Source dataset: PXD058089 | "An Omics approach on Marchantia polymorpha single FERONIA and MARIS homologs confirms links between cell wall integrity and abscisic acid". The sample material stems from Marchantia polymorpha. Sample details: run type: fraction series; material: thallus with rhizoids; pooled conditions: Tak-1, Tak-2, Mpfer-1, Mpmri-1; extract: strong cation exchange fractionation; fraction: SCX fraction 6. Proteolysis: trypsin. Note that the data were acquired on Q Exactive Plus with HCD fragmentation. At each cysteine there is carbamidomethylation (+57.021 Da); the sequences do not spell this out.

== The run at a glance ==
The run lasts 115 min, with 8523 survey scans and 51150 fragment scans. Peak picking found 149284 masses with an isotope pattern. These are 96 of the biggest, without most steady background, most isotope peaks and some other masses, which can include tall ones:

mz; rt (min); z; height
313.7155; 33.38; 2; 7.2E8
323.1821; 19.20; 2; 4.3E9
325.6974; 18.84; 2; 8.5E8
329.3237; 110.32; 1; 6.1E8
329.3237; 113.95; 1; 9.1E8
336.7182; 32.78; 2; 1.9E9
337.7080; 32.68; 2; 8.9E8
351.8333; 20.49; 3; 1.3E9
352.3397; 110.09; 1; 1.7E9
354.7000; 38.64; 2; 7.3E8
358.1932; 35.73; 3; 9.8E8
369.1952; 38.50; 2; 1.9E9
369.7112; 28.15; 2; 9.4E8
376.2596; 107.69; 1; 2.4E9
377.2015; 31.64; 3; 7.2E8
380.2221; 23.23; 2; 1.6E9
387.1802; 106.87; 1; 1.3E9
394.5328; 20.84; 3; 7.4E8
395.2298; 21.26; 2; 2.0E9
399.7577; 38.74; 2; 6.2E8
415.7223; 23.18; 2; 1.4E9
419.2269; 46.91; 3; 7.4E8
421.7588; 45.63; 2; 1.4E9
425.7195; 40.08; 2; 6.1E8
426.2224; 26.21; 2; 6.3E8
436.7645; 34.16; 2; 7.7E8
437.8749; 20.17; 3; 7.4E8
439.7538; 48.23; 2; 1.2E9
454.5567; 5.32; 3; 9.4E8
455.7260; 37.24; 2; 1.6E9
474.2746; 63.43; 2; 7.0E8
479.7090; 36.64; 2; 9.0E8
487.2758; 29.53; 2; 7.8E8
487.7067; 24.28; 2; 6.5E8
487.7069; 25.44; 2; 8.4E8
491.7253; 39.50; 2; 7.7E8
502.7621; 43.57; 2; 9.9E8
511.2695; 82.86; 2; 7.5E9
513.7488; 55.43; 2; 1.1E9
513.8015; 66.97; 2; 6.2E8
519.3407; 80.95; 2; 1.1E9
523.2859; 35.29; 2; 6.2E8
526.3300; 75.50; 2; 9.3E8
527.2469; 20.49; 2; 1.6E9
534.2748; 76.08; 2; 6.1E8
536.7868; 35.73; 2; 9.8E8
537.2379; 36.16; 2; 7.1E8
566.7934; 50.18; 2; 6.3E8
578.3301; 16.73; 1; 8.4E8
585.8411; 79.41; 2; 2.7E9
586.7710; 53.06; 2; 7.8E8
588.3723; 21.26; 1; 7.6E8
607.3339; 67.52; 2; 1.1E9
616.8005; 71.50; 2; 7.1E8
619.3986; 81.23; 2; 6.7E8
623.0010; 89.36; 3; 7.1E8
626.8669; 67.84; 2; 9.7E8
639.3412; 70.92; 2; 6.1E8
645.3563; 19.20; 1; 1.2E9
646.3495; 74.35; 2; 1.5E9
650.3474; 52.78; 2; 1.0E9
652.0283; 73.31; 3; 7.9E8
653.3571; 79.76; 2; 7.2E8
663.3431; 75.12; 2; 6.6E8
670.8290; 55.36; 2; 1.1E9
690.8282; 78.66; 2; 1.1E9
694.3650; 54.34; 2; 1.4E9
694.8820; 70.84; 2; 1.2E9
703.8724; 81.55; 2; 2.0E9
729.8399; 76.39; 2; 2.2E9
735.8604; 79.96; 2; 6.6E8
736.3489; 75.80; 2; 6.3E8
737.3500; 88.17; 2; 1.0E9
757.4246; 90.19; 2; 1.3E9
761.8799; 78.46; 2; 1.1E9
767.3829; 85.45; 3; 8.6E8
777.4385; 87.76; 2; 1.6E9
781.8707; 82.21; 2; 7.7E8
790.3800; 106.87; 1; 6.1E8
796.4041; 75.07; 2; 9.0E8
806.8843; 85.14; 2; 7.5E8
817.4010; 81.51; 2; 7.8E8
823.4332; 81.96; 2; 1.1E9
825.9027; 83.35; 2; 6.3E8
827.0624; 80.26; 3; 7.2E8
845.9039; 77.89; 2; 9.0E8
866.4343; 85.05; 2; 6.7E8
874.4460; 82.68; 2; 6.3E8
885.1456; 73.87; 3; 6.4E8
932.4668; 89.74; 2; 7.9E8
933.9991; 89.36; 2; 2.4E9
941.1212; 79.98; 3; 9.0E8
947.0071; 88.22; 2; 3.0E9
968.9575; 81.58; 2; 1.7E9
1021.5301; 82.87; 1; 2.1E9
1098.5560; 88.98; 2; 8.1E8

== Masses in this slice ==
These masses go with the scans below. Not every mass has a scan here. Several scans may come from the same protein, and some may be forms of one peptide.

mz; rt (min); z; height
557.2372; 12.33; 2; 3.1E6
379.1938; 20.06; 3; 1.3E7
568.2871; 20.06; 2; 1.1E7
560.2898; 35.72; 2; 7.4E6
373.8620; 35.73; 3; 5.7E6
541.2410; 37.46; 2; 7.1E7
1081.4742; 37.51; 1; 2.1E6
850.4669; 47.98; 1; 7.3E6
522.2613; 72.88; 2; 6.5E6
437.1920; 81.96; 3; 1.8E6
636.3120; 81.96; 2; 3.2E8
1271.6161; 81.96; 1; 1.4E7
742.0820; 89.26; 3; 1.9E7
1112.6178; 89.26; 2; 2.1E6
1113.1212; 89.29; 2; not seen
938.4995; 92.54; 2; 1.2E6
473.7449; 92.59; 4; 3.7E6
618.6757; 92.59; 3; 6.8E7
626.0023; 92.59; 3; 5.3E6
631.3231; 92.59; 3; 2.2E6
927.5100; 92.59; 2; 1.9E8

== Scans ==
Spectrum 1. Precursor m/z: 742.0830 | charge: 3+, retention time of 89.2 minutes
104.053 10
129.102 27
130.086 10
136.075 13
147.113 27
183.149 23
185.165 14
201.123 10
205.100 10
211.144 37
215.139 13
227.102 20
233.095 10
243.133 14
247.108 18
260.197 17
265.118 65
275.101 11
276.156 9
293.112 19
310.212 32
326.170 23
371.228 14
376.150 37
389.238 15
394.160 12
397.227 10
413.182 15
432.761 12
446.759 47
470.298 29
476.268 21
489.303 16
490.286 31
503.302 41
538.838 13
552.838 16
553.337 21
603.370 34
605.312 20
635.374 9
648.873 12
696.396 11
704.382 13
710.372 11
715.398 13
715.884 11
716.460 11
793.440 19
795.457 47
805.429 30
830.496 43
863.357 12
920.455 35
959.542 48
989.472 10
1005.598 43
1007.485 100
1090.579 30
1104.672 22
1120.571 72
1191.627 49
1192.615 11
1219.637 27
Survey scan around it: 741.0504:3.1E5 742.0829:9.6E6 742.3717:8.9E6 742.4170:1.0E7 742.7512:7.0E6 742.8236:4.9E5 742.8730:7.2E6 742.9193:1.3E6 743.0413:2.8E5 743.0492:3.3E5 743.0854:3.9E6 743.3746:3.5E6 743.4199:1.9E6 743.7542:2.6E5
Peak assignments: {"y1": 147.11, "y2": 276.16, "y3": 389.24, "y4": 476.27, "y5": 605.31, "y6": 704.38, "y7": 805.43, "y8": 920.46, "y9": 1007.49, "y10": 1120.57, "y11": 1219.64, "y13^2+": 715.40, "b2": 243.13, "b3": 371.23, "b4": 470.30, "b6": 696.40, "b7": 795.46, "b8^2+": 446.76, "b9": 1005.60, "b9^2+": 503.30, "b10": 1104.67, "b10^2+": 552.84, "y1-H2O": 129.10, "y1-NH3": 130.09, "y9-H2O": 989.47, "a2": 215.14, "int PL-CO": 183.15, "int LS": 201.12, "int PL": 211.14, "int PE": 227.10, "int VPL": 310.21, "int VPE": 326.17, "int PEVPLV": 635.37, "b10^2+ isotope": 553.34}
Best match: IEKVPEVPLVLSDTVESIEK
Estimated confidence: confident
Competing matches: nothing close

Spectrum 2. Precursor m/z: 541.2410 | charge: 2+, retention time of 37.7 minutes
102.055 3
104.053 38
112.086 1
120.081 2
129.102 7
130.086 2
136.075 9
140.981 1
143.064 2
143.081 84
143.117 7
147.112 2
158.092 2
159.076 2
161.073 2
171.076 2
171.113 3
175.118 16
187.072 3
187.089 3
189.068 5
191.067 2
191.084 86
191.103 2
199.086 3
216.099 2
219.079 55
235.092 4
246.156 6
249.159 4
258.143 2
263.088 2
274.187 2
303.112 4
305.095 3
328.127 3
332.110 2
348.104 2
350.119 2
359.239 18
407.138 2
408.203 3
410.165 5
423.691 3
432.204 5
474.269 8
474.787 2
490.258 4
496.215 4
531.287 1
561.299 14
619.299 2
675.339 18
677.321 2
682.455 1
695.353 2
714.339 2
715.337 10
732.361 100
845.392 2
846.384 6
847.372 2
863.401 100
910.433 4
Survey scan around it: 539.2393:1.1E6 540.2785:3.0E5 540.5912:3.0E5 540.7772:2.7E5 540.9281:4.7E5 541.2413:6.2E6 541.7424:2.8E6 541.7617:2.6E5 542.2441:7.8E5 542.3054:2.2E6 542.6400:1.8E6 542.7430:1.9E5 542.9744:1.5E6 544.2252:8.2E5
Peak assignments: {"y1": 175.12, "y2": 246.16, "y3": 359.24, "y4": 474.27, "y5": 561.30, "y6": 675.34, "y7": 732.36, "y8": 863.40, "y8^2+": 432.20, "b2": 219.08, "b3": 350.12, "b4": 407.14, "y1-NH3": 158.09, "y7-NH3": 715.34, "y8-H2O": 845.39, "y8-NH3^2+": 423.69, "b3-H2O": 332.11, "a2": 191.08, "int MG-CO": 161.07, "int MG": 189.07, "int MM-CO": 235.09, "int MM": 263.09, "int MGN": 303.11, "immonium M": 104.05, "immonium R-NH3": 112.09}
Best match: SMMGNSDLAR
Estimated confidence: confident
Competing matches: nothing close

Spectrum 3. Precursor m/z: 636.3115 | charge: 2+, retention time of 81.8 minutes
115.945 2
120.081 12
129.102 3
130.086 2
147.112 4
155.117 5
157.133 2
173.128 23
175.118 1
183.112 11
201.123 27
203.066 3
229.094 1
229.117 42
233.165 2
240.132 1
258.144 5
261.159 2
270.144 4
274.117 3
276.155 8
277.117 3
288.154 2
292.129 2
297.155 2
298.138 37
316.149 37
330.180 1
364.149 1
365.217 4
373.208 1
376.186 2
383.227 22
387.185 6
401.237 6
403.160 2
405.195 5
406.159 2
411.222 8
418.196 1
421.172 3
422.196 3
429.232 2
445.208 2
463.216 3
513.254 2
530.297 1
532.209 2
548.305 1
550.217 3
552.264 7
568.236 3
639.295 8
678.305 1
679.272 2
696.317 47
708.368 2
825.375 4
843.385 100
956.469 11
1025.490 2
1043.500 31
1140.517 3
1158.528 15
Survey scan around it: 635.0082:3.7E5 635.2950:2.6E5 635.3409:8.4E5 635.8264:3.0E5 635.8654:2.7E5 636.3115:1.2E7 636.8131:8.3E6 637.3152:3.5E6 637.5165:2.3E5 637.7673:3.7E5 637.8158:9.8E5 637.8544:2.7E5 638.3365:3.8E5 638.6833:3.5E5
Peak assignments: {"y1": 147.11, "y2": 276.16, "y3": 405.20, "y4": 552.26, "y5": 639.30, "y6": 696.32, "y7": 843.39, "y7^2+": 422.20, "y8": 956.47, "y9": 1043.50, "y10": 1158.53, "b2": 229.12, "b3": 316.15, "b4": 429.23, "y1-H2O": 129.10, "y1-NH3": 130.09, "y2-H2O": 258.14, "y3-H2O": 387.19, "y6-H2O": 678.31, "y7-H2O": 825.38, "y9-H2O": 1025.49, "y10-H2O": 1140.52, "b3-H2O": 298.14, "b4-H2O": 411.22, "a2": 201.12, "a3": 288.15, "a4": 401.24, "int DS": 203.07, "int IF-CO": 233.17, "int IF": 261.16, "int FGS-H2O": 274.12, "int FE": 277.12, "int FGS": 292.13, "int SFE": 364.15, "int FEE": 406.16, "int GSFE": 421.17, "int DSIF": 463.22, "immonium F": 120.08}
Best match: LDSIFGSFEEK
Estimated confidence: confident
Competing matches: nothing close

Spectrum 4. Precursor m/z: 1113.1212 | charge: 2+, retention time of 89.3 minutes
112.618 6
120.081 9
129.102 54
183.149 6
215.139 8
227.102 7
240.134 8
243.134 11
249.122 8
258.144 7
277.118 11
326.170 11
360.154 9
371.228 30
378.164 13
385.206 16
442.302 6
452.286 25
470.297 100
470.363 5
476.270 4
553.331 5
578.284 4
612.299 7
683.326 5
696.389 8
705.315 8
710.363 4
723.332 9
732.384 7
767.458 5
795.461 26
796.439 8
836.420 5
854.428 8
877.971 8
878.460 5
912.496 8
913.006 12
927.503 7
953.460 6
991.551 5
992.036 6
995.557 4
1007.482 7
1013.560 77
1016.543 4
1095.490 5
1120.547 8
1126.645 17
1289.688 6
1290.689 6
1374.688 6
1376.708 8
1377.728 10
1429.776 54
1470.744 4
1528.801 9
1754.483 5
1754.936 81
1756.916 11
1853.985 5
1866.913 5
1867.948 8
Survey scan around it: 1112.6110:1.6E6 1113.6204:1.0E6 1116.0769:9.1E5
Peak assignments: {"y4": 476.27, "y9": 1007.48, "y13": 1429.78, "y16": 1754.94, "y16^2+": 877.97, "y17": 1853.99, "y17^2+": 927.50, "y18^2+": 991.55, "b2": 243.13, "b3": 371.23, "b4": 470.30, "b6": 696.39, "b7": 795.46, "y1-H2O": 129.10, "y2-H2O": 258.14, "b4-H2O": 452.29, "a2": 215.14, "a4": 442.30, "a7": 767.46, "int PE": 227.10, "int VPE": 326.17}
Best match: IEKVPEVPLVLSDTVESIEK via the M+1 peak
Estimated confidence: probable
Competing matches: nothing close

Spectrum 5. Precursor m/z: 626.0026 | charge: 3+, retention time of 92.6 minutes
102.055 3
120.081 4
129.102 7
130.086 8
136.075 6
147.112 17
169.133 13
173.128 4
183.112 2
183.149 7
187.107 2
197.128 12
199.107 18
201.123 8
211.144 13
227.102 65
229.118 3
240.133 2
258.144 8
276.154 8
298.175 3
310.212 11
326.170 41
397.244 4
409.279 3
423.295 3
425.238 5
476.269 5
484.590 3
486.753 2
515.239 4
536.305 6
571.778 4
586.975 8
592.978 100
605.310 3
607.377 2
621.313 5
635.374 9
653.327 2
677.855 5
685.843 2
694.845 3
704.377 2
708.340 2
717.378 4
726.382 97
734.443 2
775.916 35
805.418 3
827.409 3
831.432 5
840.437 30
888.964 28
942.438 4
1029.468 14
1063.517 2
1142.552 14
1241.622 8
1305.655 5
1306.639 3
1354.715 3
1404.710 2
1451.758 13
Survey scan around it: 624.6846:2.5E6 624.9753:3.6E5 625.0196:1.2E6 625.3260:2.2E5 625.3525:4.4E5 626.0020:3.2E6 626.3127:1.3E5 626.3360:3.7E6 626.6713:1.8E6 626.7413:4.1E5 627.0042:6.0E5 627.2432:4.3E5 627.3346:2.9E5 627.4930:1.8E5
Compared with scan 1, the neutral mass is about 348.24 Da lighter. The peaks in common include that scan's y1, y2, y4, y5 and y6.
Peak assignments: {"y1": 147.11, "y2": 276.15, "y4": 476.27, "y5": 605.31, "y6": 704.38, "y8": 942.44, "y9": 1029.47, "y9^2+": 515.24, "y10": 1142.55, "y10^2+": 571.78, "y11": 1241.62, "y11^2+": 621.31, "y12": 1354.72, "y12^2+": 677.86, "y13": 1451.76, "y13^2+": 726.38, "y14^2+": 775.92, "y15^2+": 840.44, "y16^2+": 888.96, "y16^3+": 592.98, "b2": 197.13, "b3": 326.17, "b4": 425.24, "b6": 635.37, "b7": 734.44, "y1-H2O": 129.10, "y1-NH3": 130.09, "y2-H2O": 258.14, "y13-H2O^2+": 717.38, "y15-H2O^2+": 831.43, "a2": 169.13, "a3": 298.18, "a4": 397.24, "a6": 607.38, "int LS-CO": 173.13, "int LS-H2O": 183.11, "int PL-CO": 183.15, "int PE-CO": 199.11, "int LS": 201.12, "int PL": 211.14, "int PE": 227.10, "int EV": 229.12, "int VPL": 310.21, "int VPLV": 409.28, "int PLVL": 423.30, "int PEVPL": 536.31, "immonium E": 102.06}
Best match: VPEVPLVLSDTVESIEK with a sodium ion in place of a proton (+21.982 Da) (unlocalised)
Estimated confidence: probable
Competing matches: nothing close

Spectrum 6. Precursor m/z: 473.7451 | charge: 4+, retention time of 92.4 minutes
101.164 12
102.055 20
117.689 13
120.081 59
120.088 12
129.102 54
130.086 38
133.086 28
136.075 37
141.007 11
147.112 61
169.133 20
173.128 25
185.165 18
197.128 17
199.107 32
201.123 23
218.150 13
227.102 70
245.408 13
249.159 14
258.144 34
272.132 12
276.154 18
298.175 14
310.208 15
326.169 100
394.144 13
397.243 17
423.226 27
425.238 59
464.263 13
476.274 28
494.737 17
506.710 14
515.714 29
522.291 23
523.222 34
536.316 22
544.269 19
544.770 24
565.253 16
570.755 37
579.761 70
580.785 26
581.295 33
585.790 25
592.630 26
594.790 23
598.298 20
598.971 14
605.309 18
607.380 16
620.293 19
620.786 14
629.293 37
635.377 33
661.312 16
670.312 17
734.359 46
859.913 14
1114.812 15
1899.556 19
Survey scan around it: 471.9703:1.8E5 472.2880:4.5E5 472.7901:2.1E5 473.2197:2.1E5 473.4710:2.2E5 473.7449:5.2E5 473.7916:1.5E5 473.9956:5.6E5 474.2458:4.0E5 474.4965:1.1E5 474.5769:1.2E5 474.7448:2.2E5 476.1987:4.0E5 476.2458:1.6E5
Against scan 5, this peptide measures about 15.97 Da heavier. Shared peaks include that scan's b2, b3, b4, b6, y1, y2, y4 and y5. Moved by the same mass, divided by the ion's charge: scan 5's y9^2+ to 523.22, y10^2+ to 579.76, y11^2+ to 629.29, y13^2+ to 734.36.
Peak assignments: {"y1": 147.11, "y2": 276.15, "y4": 476.27, "y5": 605.31, "y9^2+": 523.22, "y10^2+": 579.76, "y11^2+": 629.29, "y13^2+": 734.36, "b2": 197.13, "b3": 326.17, "b4": 425.24, "b5": 522.29, "b6": 635.38, "y1-H2O": 129.10, "y1-NH3": 130.09, "y2-H2O": 258.14, "y10-H2O^2+": 570.76, "y11-H2O^2+": 620.29, "y11-NH3^2+": 620.79, "a2": 169.13, "a3": 298.18, "a4": 397.24, "a6": 607.38, "int LS-CO": 173.13, "int PE-CO": 199.11, "int LS": 201.12, "int PE": 227.10, "int VPL": 310.21, "immonium E": 102.06}
Best match: VPEVPLVLSDTVESIEK with a calcium ion in place of two protons (+37.947 Da); the site is not settled
Estimated confidence: probable
Competing matches: nothing close

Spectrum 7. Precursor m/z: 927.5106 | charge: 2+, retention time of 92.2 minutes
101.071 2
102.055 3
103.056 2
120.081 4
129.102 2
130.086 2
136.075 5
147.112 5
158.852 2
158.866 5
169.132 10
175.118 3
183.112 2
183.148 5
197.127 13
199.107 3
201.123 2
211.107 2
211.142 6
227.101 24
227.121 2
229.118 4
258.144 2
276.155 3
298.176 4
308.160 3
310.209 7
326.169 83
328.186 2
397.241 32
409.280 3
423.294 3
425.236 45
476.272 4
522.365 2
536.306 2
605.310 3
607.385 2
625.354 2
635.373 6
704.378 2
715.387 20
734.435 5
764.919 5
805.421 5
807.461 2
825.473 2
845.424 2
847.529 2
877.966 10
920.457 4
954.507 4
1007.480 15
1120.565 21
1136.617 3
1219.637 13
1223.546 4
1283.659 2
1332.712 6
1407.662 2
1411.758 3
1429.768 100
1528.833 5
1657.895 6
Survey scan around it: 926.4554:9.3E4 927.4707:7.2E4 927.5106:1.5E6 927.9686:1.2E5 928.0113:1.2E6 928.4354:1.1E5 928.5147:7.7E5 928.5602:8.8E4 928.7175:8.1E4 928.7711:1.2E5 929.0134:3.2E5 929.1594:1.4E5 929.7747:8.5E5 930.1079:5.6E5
Against scan 5, the neutral mass is about 21.98 Da lighter. Shared peaks include that scan's b4, b6, b7, y1, y2, y4, y5 and y6. Moved by the same mass: scan 5's y8 to 920.46, y9 to 1007.48, y10 to 1120.57, y11 to 1219.64, y12 to 1332.71.
Peak assignments: {"y1": 147.11, "y2": 276.16, "y4": 476.27, "y5": 605.31, "y6": 704.38, "y7": 805.42, "y8": 920.46, "y9": 1007.48, "y10": 1120.57, "y11": 1219.64, "y12": 1332.71, "y13": 1429.77, "y13^2+": 715.39, "y14": 1528.83, "y14^2+": 764.92, "y15": 1657.90, "y16^2+": 877.97, "b2": 197.13, "b3": 326.17, "b4": 425.24, "b6": 635.37, "b7": 734.44, "b8": 847.53, "y1-H2O": 129.10, "y1-NH3": 130.09, "y2-H2O": 258.14, "y13-H2O": 1411.76, "b3-H2O": 308.16, "a2": 169.13, "a3": 298.18, "a4": 397.24, "int LS-H2O": 183.11, "int PL-CO": 183.15, "int PE-CO": 199.11, "int LS": 201.12, "int EV-H2O": 211.11, "int PL": 211.14, "int PE": 227.10, "int EV": 229.12, "int VPL": 310.21, "int VPLV": 409.28, "int PLVL": 423.29, "int PEVPL": 536.31, "int PLVLSD": 625.35, "immonium E": 102.06}
Best match: VPEVPLVLSDTVESIEK
Estimated confidence: confident
Competing matches: nothing close

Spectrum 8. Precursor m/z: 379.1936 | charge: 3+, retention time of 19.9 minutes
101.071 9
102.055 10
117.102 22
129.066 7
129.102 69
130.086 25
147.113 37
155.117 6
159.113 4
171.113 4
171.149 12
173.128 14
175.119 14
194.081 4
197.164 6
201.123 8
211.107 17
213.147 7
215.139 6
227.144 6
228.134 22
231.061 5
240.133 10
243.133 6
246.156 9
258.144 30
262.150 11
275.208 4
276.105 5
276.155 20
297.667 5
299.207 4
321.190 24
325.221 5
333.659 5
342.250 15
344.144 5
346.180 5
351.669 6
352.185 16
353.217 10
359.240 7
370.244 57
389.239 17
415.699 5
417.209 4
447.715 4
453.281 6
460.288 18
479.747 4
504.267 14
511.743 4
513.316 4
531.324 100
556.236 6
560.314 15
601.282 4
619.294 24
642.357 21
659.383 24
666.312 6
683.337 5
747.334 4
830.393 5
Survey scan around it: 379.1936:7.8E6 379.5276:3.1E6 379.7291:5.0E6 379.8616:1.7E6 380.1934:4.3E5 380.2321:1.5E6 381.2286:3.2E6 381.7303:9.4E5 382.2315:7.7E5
Peak assignments: {"y1": 147.11, "y2": 276.16, "y3": 389.24, "y4": 504.27, "y5": 619.29, "b3": 299.21, "b4": 370.24, "b7": 747.33, "y1-H2O": 129.10, "y1-NH3": 130.09, "y2-H2O": 258.14, "y5-H2O": 601.28, "y8-CH4SO": 830.39, "b4-NH3": 353.22, "b5-CH4SO": 453.28, "b7-CH4SO": 683.34, "a4": 342.25, "int DDI": 344.14, "immonium E": 102.06}
Best match: KIGAM[Oxidation]DDIEK
Estimated confidence: confident
Competing matches: nothing close

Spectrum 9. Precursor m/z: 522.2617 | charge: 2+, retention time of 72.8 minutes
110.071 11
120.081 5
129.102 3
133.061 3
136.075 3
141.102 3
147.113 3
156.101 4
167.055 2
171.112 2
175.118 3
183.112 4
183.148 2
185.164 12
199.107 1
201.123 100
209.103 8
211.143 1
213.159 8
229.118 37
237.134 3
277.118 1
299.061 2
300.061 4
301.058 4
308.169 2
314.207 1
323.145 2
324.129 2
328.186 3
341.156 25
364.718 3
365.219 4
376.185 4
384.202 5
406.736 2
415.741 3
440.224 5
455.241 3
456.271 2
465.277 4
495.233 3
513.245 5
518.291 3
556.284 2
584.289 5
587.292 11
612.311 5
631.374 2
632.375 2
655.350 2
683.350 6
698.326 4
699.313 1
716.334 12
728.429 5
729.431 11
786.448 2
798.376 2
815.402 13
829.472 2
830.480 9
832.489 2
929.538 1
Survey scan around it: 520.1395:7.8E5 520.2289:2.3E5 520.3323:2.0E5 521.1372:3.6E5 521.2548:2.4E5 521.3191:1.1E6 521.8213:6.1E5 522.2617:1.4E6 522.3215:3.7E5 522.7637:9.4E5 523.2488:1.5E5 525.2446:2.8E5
Peak assignments: {"y1": 133.06, "y3": 341.16, "y4": 440.22, "y5": 587.29, "y6": 716.33, "y7": 815.40, "b2": 229.12, "b3": 328.19, "y3-H2O": 323.15, "y3-NH3": 324.13, "y6-H2O": 698.33, "y6-NH3": 699.31, "y7-NH3": 798.38, "a2": 201.12, "int IV-CO": 185.16, "int HA": 209.10, "int IV": 213.16, "int VH": 237.13, "int EF": 277.12, "int VHA": 308.17, "int VEF": 376.19, "int FVH": 384.20, "int FVHA": 455.24, "int EFVH": 513.25, "immonium H": 110.07, "immonium F": 120.08}
Best match: DIVEFVHAN
Estimated confidence: confident
Competing matches: nothing close

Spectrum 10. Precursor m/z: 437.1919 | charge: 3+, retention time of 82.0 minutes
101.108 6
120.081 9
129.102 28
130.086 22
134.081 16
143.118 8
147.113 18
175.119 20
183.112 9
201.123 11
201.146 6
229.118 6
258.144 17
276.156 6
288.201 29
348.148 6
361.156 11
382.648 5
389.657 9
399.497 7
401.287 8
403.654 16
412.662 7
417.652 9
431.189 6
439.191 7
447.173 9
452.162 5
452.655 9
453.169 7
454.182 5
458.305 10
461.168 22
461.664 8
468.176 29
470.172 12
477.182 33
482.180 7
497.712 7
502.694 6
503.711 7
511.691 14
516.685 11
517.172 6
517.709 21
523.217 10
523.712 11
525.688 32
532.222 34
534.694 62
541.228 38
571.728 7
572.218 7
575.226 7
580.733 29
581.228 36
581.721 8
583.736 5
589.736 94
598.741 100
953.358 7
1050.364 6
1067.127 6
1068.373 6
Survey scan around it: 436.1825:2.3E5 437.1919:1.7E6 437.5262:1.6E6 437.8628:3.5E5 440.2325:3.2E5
Against scan 3, the neutral mass is about 37.95 Da heavier. Recurring here: scan 3's b2, y1 and y2.
Peak assignments: {"y1": 147.11, "y2": 276.16, "y8^2+": 497.71, "y9^2+": 541.23, "y9^3+": 361.16, "y10^2+": 598.74, "y10^3+": 399.50, "b2": 229.12, "y1-H2O": 129.10, "y1-NH3": 130.09, "y2-H2O": 258.14, "y9-H2O^2+": 532.22, "y10-H2O^2+": 589.74, "a2": 201.12, "precursor-H2O^3+": 431.19, "immonium K": 101.11, "immonium F": 120.08}
Best match: LDSIFGSFEEK with a calcium ion in place of two protons (+37.947 Da); the site is not settled
Estimated confidence: probable
Competing matches: nothing close

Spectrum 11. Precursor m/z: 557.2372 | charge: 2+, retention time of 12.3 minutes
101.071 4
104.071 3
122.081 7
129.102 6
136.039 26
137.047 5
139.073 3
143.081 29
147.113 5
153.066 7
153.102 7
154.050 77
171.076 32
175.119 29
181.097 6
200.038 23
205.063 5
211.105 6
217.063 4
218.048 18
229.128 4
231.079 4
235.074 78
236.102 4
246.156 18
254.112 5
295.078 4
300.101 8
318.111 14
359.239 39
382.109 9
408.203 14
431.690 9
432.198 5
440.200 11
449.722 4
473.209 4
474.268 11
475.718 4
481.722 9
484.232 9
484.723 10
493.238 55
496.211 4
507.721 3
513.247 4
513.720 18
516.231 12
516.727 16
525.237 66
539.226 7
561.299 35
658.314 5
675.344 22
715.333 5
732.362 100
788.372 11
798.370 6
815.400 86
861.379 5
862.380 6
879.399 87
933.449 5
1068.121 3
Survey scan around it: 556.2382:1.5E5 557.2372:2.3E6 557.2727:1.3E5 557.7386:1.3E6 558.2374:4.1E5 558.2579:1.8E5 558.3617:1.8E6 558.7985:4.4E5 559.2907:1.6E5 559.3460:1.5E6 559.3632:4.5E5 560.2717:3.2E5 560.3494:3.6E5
Compared with scan 2, the neutral mass is about 31.99 Da heavier. Recurring here: scan 2's y1, y2, y3, y4, y5, y6 and y7. Moved by the same mass: scan 2's b3 to 382.11.
Peak assignments: {"y1": 175.12, "y2": 246.16, "y3": 359.24, "y4": 474.27, "y5": 561.30, "y6": 675.34, "y7": 732.36, "y8": 879.40, "y8^2+": 440.20, "y9^2+": 513.72, "b2": 235.07, "b3": 382.11, "y2-NH3": 229.13, "y6-NH3": 658.31, "y7-NH3": 715.33, "y8-CH4SO": 815.40, "y8-H2O": 861.38, "y8-CH4SO^2+": 408.20, "y8-NH3^2+": 431.69, "y9-CH4SO^2+": 481.72, "b2-CH4SO": 171.08, "b2-H2O": 217.06, "b3-CH4SO": 318.11, "precursor-CH4SO^2+": 525.24, "int M[Oxidation]G": 205.06, "int M[Oxidation]M[Oxidation]": 295.08}
Best match: SM[Oxidation]M[Oxidation]GNSDLAR
Estimated confidence: confident
Competing matches: nothing close

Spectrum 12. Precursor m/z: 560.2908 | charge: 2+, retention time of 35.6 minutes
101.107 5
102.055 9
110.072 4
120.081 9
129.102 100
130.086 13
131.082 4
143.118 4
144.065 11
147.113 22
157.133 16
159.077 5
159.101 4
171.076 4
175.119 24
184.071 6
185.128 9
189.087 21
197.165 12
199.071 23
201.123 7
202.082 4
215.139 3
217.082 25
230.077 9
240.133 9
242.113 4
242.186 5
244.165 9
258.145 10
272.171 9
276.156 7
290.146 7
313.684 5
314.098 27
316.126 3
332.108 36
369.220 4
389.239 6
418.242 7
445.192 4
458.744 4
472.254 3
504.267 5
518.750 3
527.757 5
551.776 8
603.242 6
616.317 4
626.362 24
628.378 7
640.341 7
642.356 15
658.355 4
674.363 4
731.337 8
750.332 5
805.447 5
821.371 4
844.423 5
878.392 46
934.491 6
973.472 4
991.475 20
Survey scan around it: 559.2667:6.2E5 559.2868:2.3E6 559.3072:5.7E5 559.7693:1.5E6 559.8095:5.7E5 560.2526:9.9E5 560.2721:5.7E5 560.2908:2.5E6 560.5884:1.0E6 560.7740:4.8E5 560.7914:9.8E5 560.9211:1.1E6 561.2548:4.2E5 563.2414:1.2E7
Compared with scan 8, this peptide measures about 15.99 Da lighter. Shared peaks include scan 8's y1, y2, y3 and y4. Shifted by that mass: that scan's b7 to 731.34.
Peak assignments: {"y1": 147.11, "y2": 276.16, "y3": 389.24, "y4": 504.27, "y6": 750.33, "y7": 821.37, "y8": 878.39, "y9": 991.48, "b2": 242.19, "b6": 616.32, "b7": 731.34, "b8": 844.42, "b9": 973.47, "y1-H2O": 129.10, "y1-NH3": 130.09, "y2-H2O": 258.15, "a1": 101.11, "precursor-NH3^2+": 551.78, "immonium E": 102.06}
Best match: KIGAMDDIEK
Estimated confidence: confident
Competing matches: nothing close

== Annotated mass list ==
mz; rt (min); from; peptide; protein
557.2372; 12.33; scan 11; SM[Oxidation]M[Oxidation]GNSDLAR; Large ribosomal subunit protein uL4 C-terminal domain-containing protein (A0A176W4M1)
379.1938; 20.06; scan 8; KIGAM[Oxidation]DDIEK; Large ribosomal subunit protein uL4 C-terminal domain-containing protein (A0A176W4M1)
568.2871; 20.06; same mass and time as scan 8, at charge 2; KIGAM[Oxidation]DDIEK; Large ribosomal subunit protein uL4 C-terminal domain-containing protein (A0A176W4M1)
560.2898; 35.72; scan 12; KIGAMDDIEK; Large ribosomal subunit protein uL4 C-terminal domain-containing protein (A0A176W4M1)
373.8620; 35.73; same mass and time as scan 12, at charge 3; KIGAMDDIEK; Large ribosomal subunit protein uL4 C-terminal domain-containing protein (A0A176W4M1)
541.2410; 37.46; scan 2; SMMGNSDLAR; Large ribosomal subunit protein uL4 C-terminal domain-containing protein (A0A176W4M1)
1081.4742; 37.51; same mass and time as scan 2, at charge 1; SMMGNSDLAR; Large ribosomal subunit protein uL4 C-terminal domain-containing protein (A0A176W4M1)
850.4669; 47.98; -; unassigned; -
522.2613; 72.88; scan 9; DIVEFVHAN; Large ribosomal subunit protein uL4 C-terminal domain-containing protein (A0A176W4M1)
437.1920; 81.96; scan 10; LDSIFGSFEEK, carrying a calcium ion in place of two protons (+37.947 Da) at an undetermined site; Large ribosomal subunit protein uL4 C-terminal domain-containing protein (A0A176W4M1)
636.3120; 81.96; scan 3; LDSIFGSFEEK; Large ribosomal subunit protein uL4 C-terminal domain-containing protein (A0A176W4M1)
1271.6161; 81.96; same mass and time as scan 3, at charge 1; LDSIFGSFEEK; Large ribosomal subunit protein uL4 C-terminal domain-containing protein (A0A176W4M1)
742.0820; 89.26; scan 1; IEKVPEVPLVLSDTVESIEK; Large ribosomal subunit protein uL4 C-terminal domain-containing protein (A0A176W4M1)
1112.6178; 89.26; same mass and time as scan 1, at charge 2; IEKVPEVPLVLSDTVESIEK; Large ribosomal subunit protein uL4 C-terminal domain-containing protein (A0A176W4M1)
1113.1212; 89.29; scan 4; IEKVPEVPLVLSDTVESIEK via the M+1 peak; Large ribosomal subunit protein uL4 C-terminal domain-containing protein (A0A176W4M1)
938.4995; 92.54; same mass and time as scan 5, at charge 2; VPEVPLVLSDTVESIEK plus a sodium ion in place of a proton (+21.982 Da), site not determined; Large ribosomal subunit protein uL4 C-terminal domain-containing protein (A0A176W4M1)
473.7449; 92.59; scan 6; VPEVPLVLSDTVESIEK with a calcium ion in place of two protons (+37.947 Da) (unlocalised); Large ribosomal subunit protein uL4 C-terminal domain-containing protein (A0A176W4M1)
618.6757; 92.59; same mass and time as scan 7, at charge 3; VPEVPLVLSDTVESIEK; Large ribosomal subunit protein uL4 C-terminal domain-containing protein (A0A176W4M1)
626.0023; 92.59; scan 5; VPEVPLVLSDTVESIEK and a sodium ion in place of a proton (+21.982 Da), position not fixed by the fragments; Large ribosomal subunit protein uL4 C-terminal domain-containing protein (A0A176W4M1)
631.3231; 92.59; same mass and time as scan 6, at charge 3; VPEVPLVLSDTVESIEK with a calcium ion in place of two protons (+37.947 Da); the site is not settled; Large ribosomal subunit protein uL4 C-terminal domain-containing protein (A0A176W4M1)
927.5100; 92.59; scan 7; VPEVPLVLSDTVESIEK; Large ribosomal subunit protein uL4 C-terminal domain-containing protein (A0A176W4M1)

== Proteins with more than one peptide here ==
- Scans 1, 2, 3, 4, 5, 6, 7, 8, 9, 10, 11 and 12: 6 peptides of Large ribosomal subunit protein uL4 C-terminal domain-containing protein (AXG93_2779s1090, A0A176W4M1). These scans cover residues 36-44, 145-164, 174-183, 262-272 and 284-293 of its 404 residues.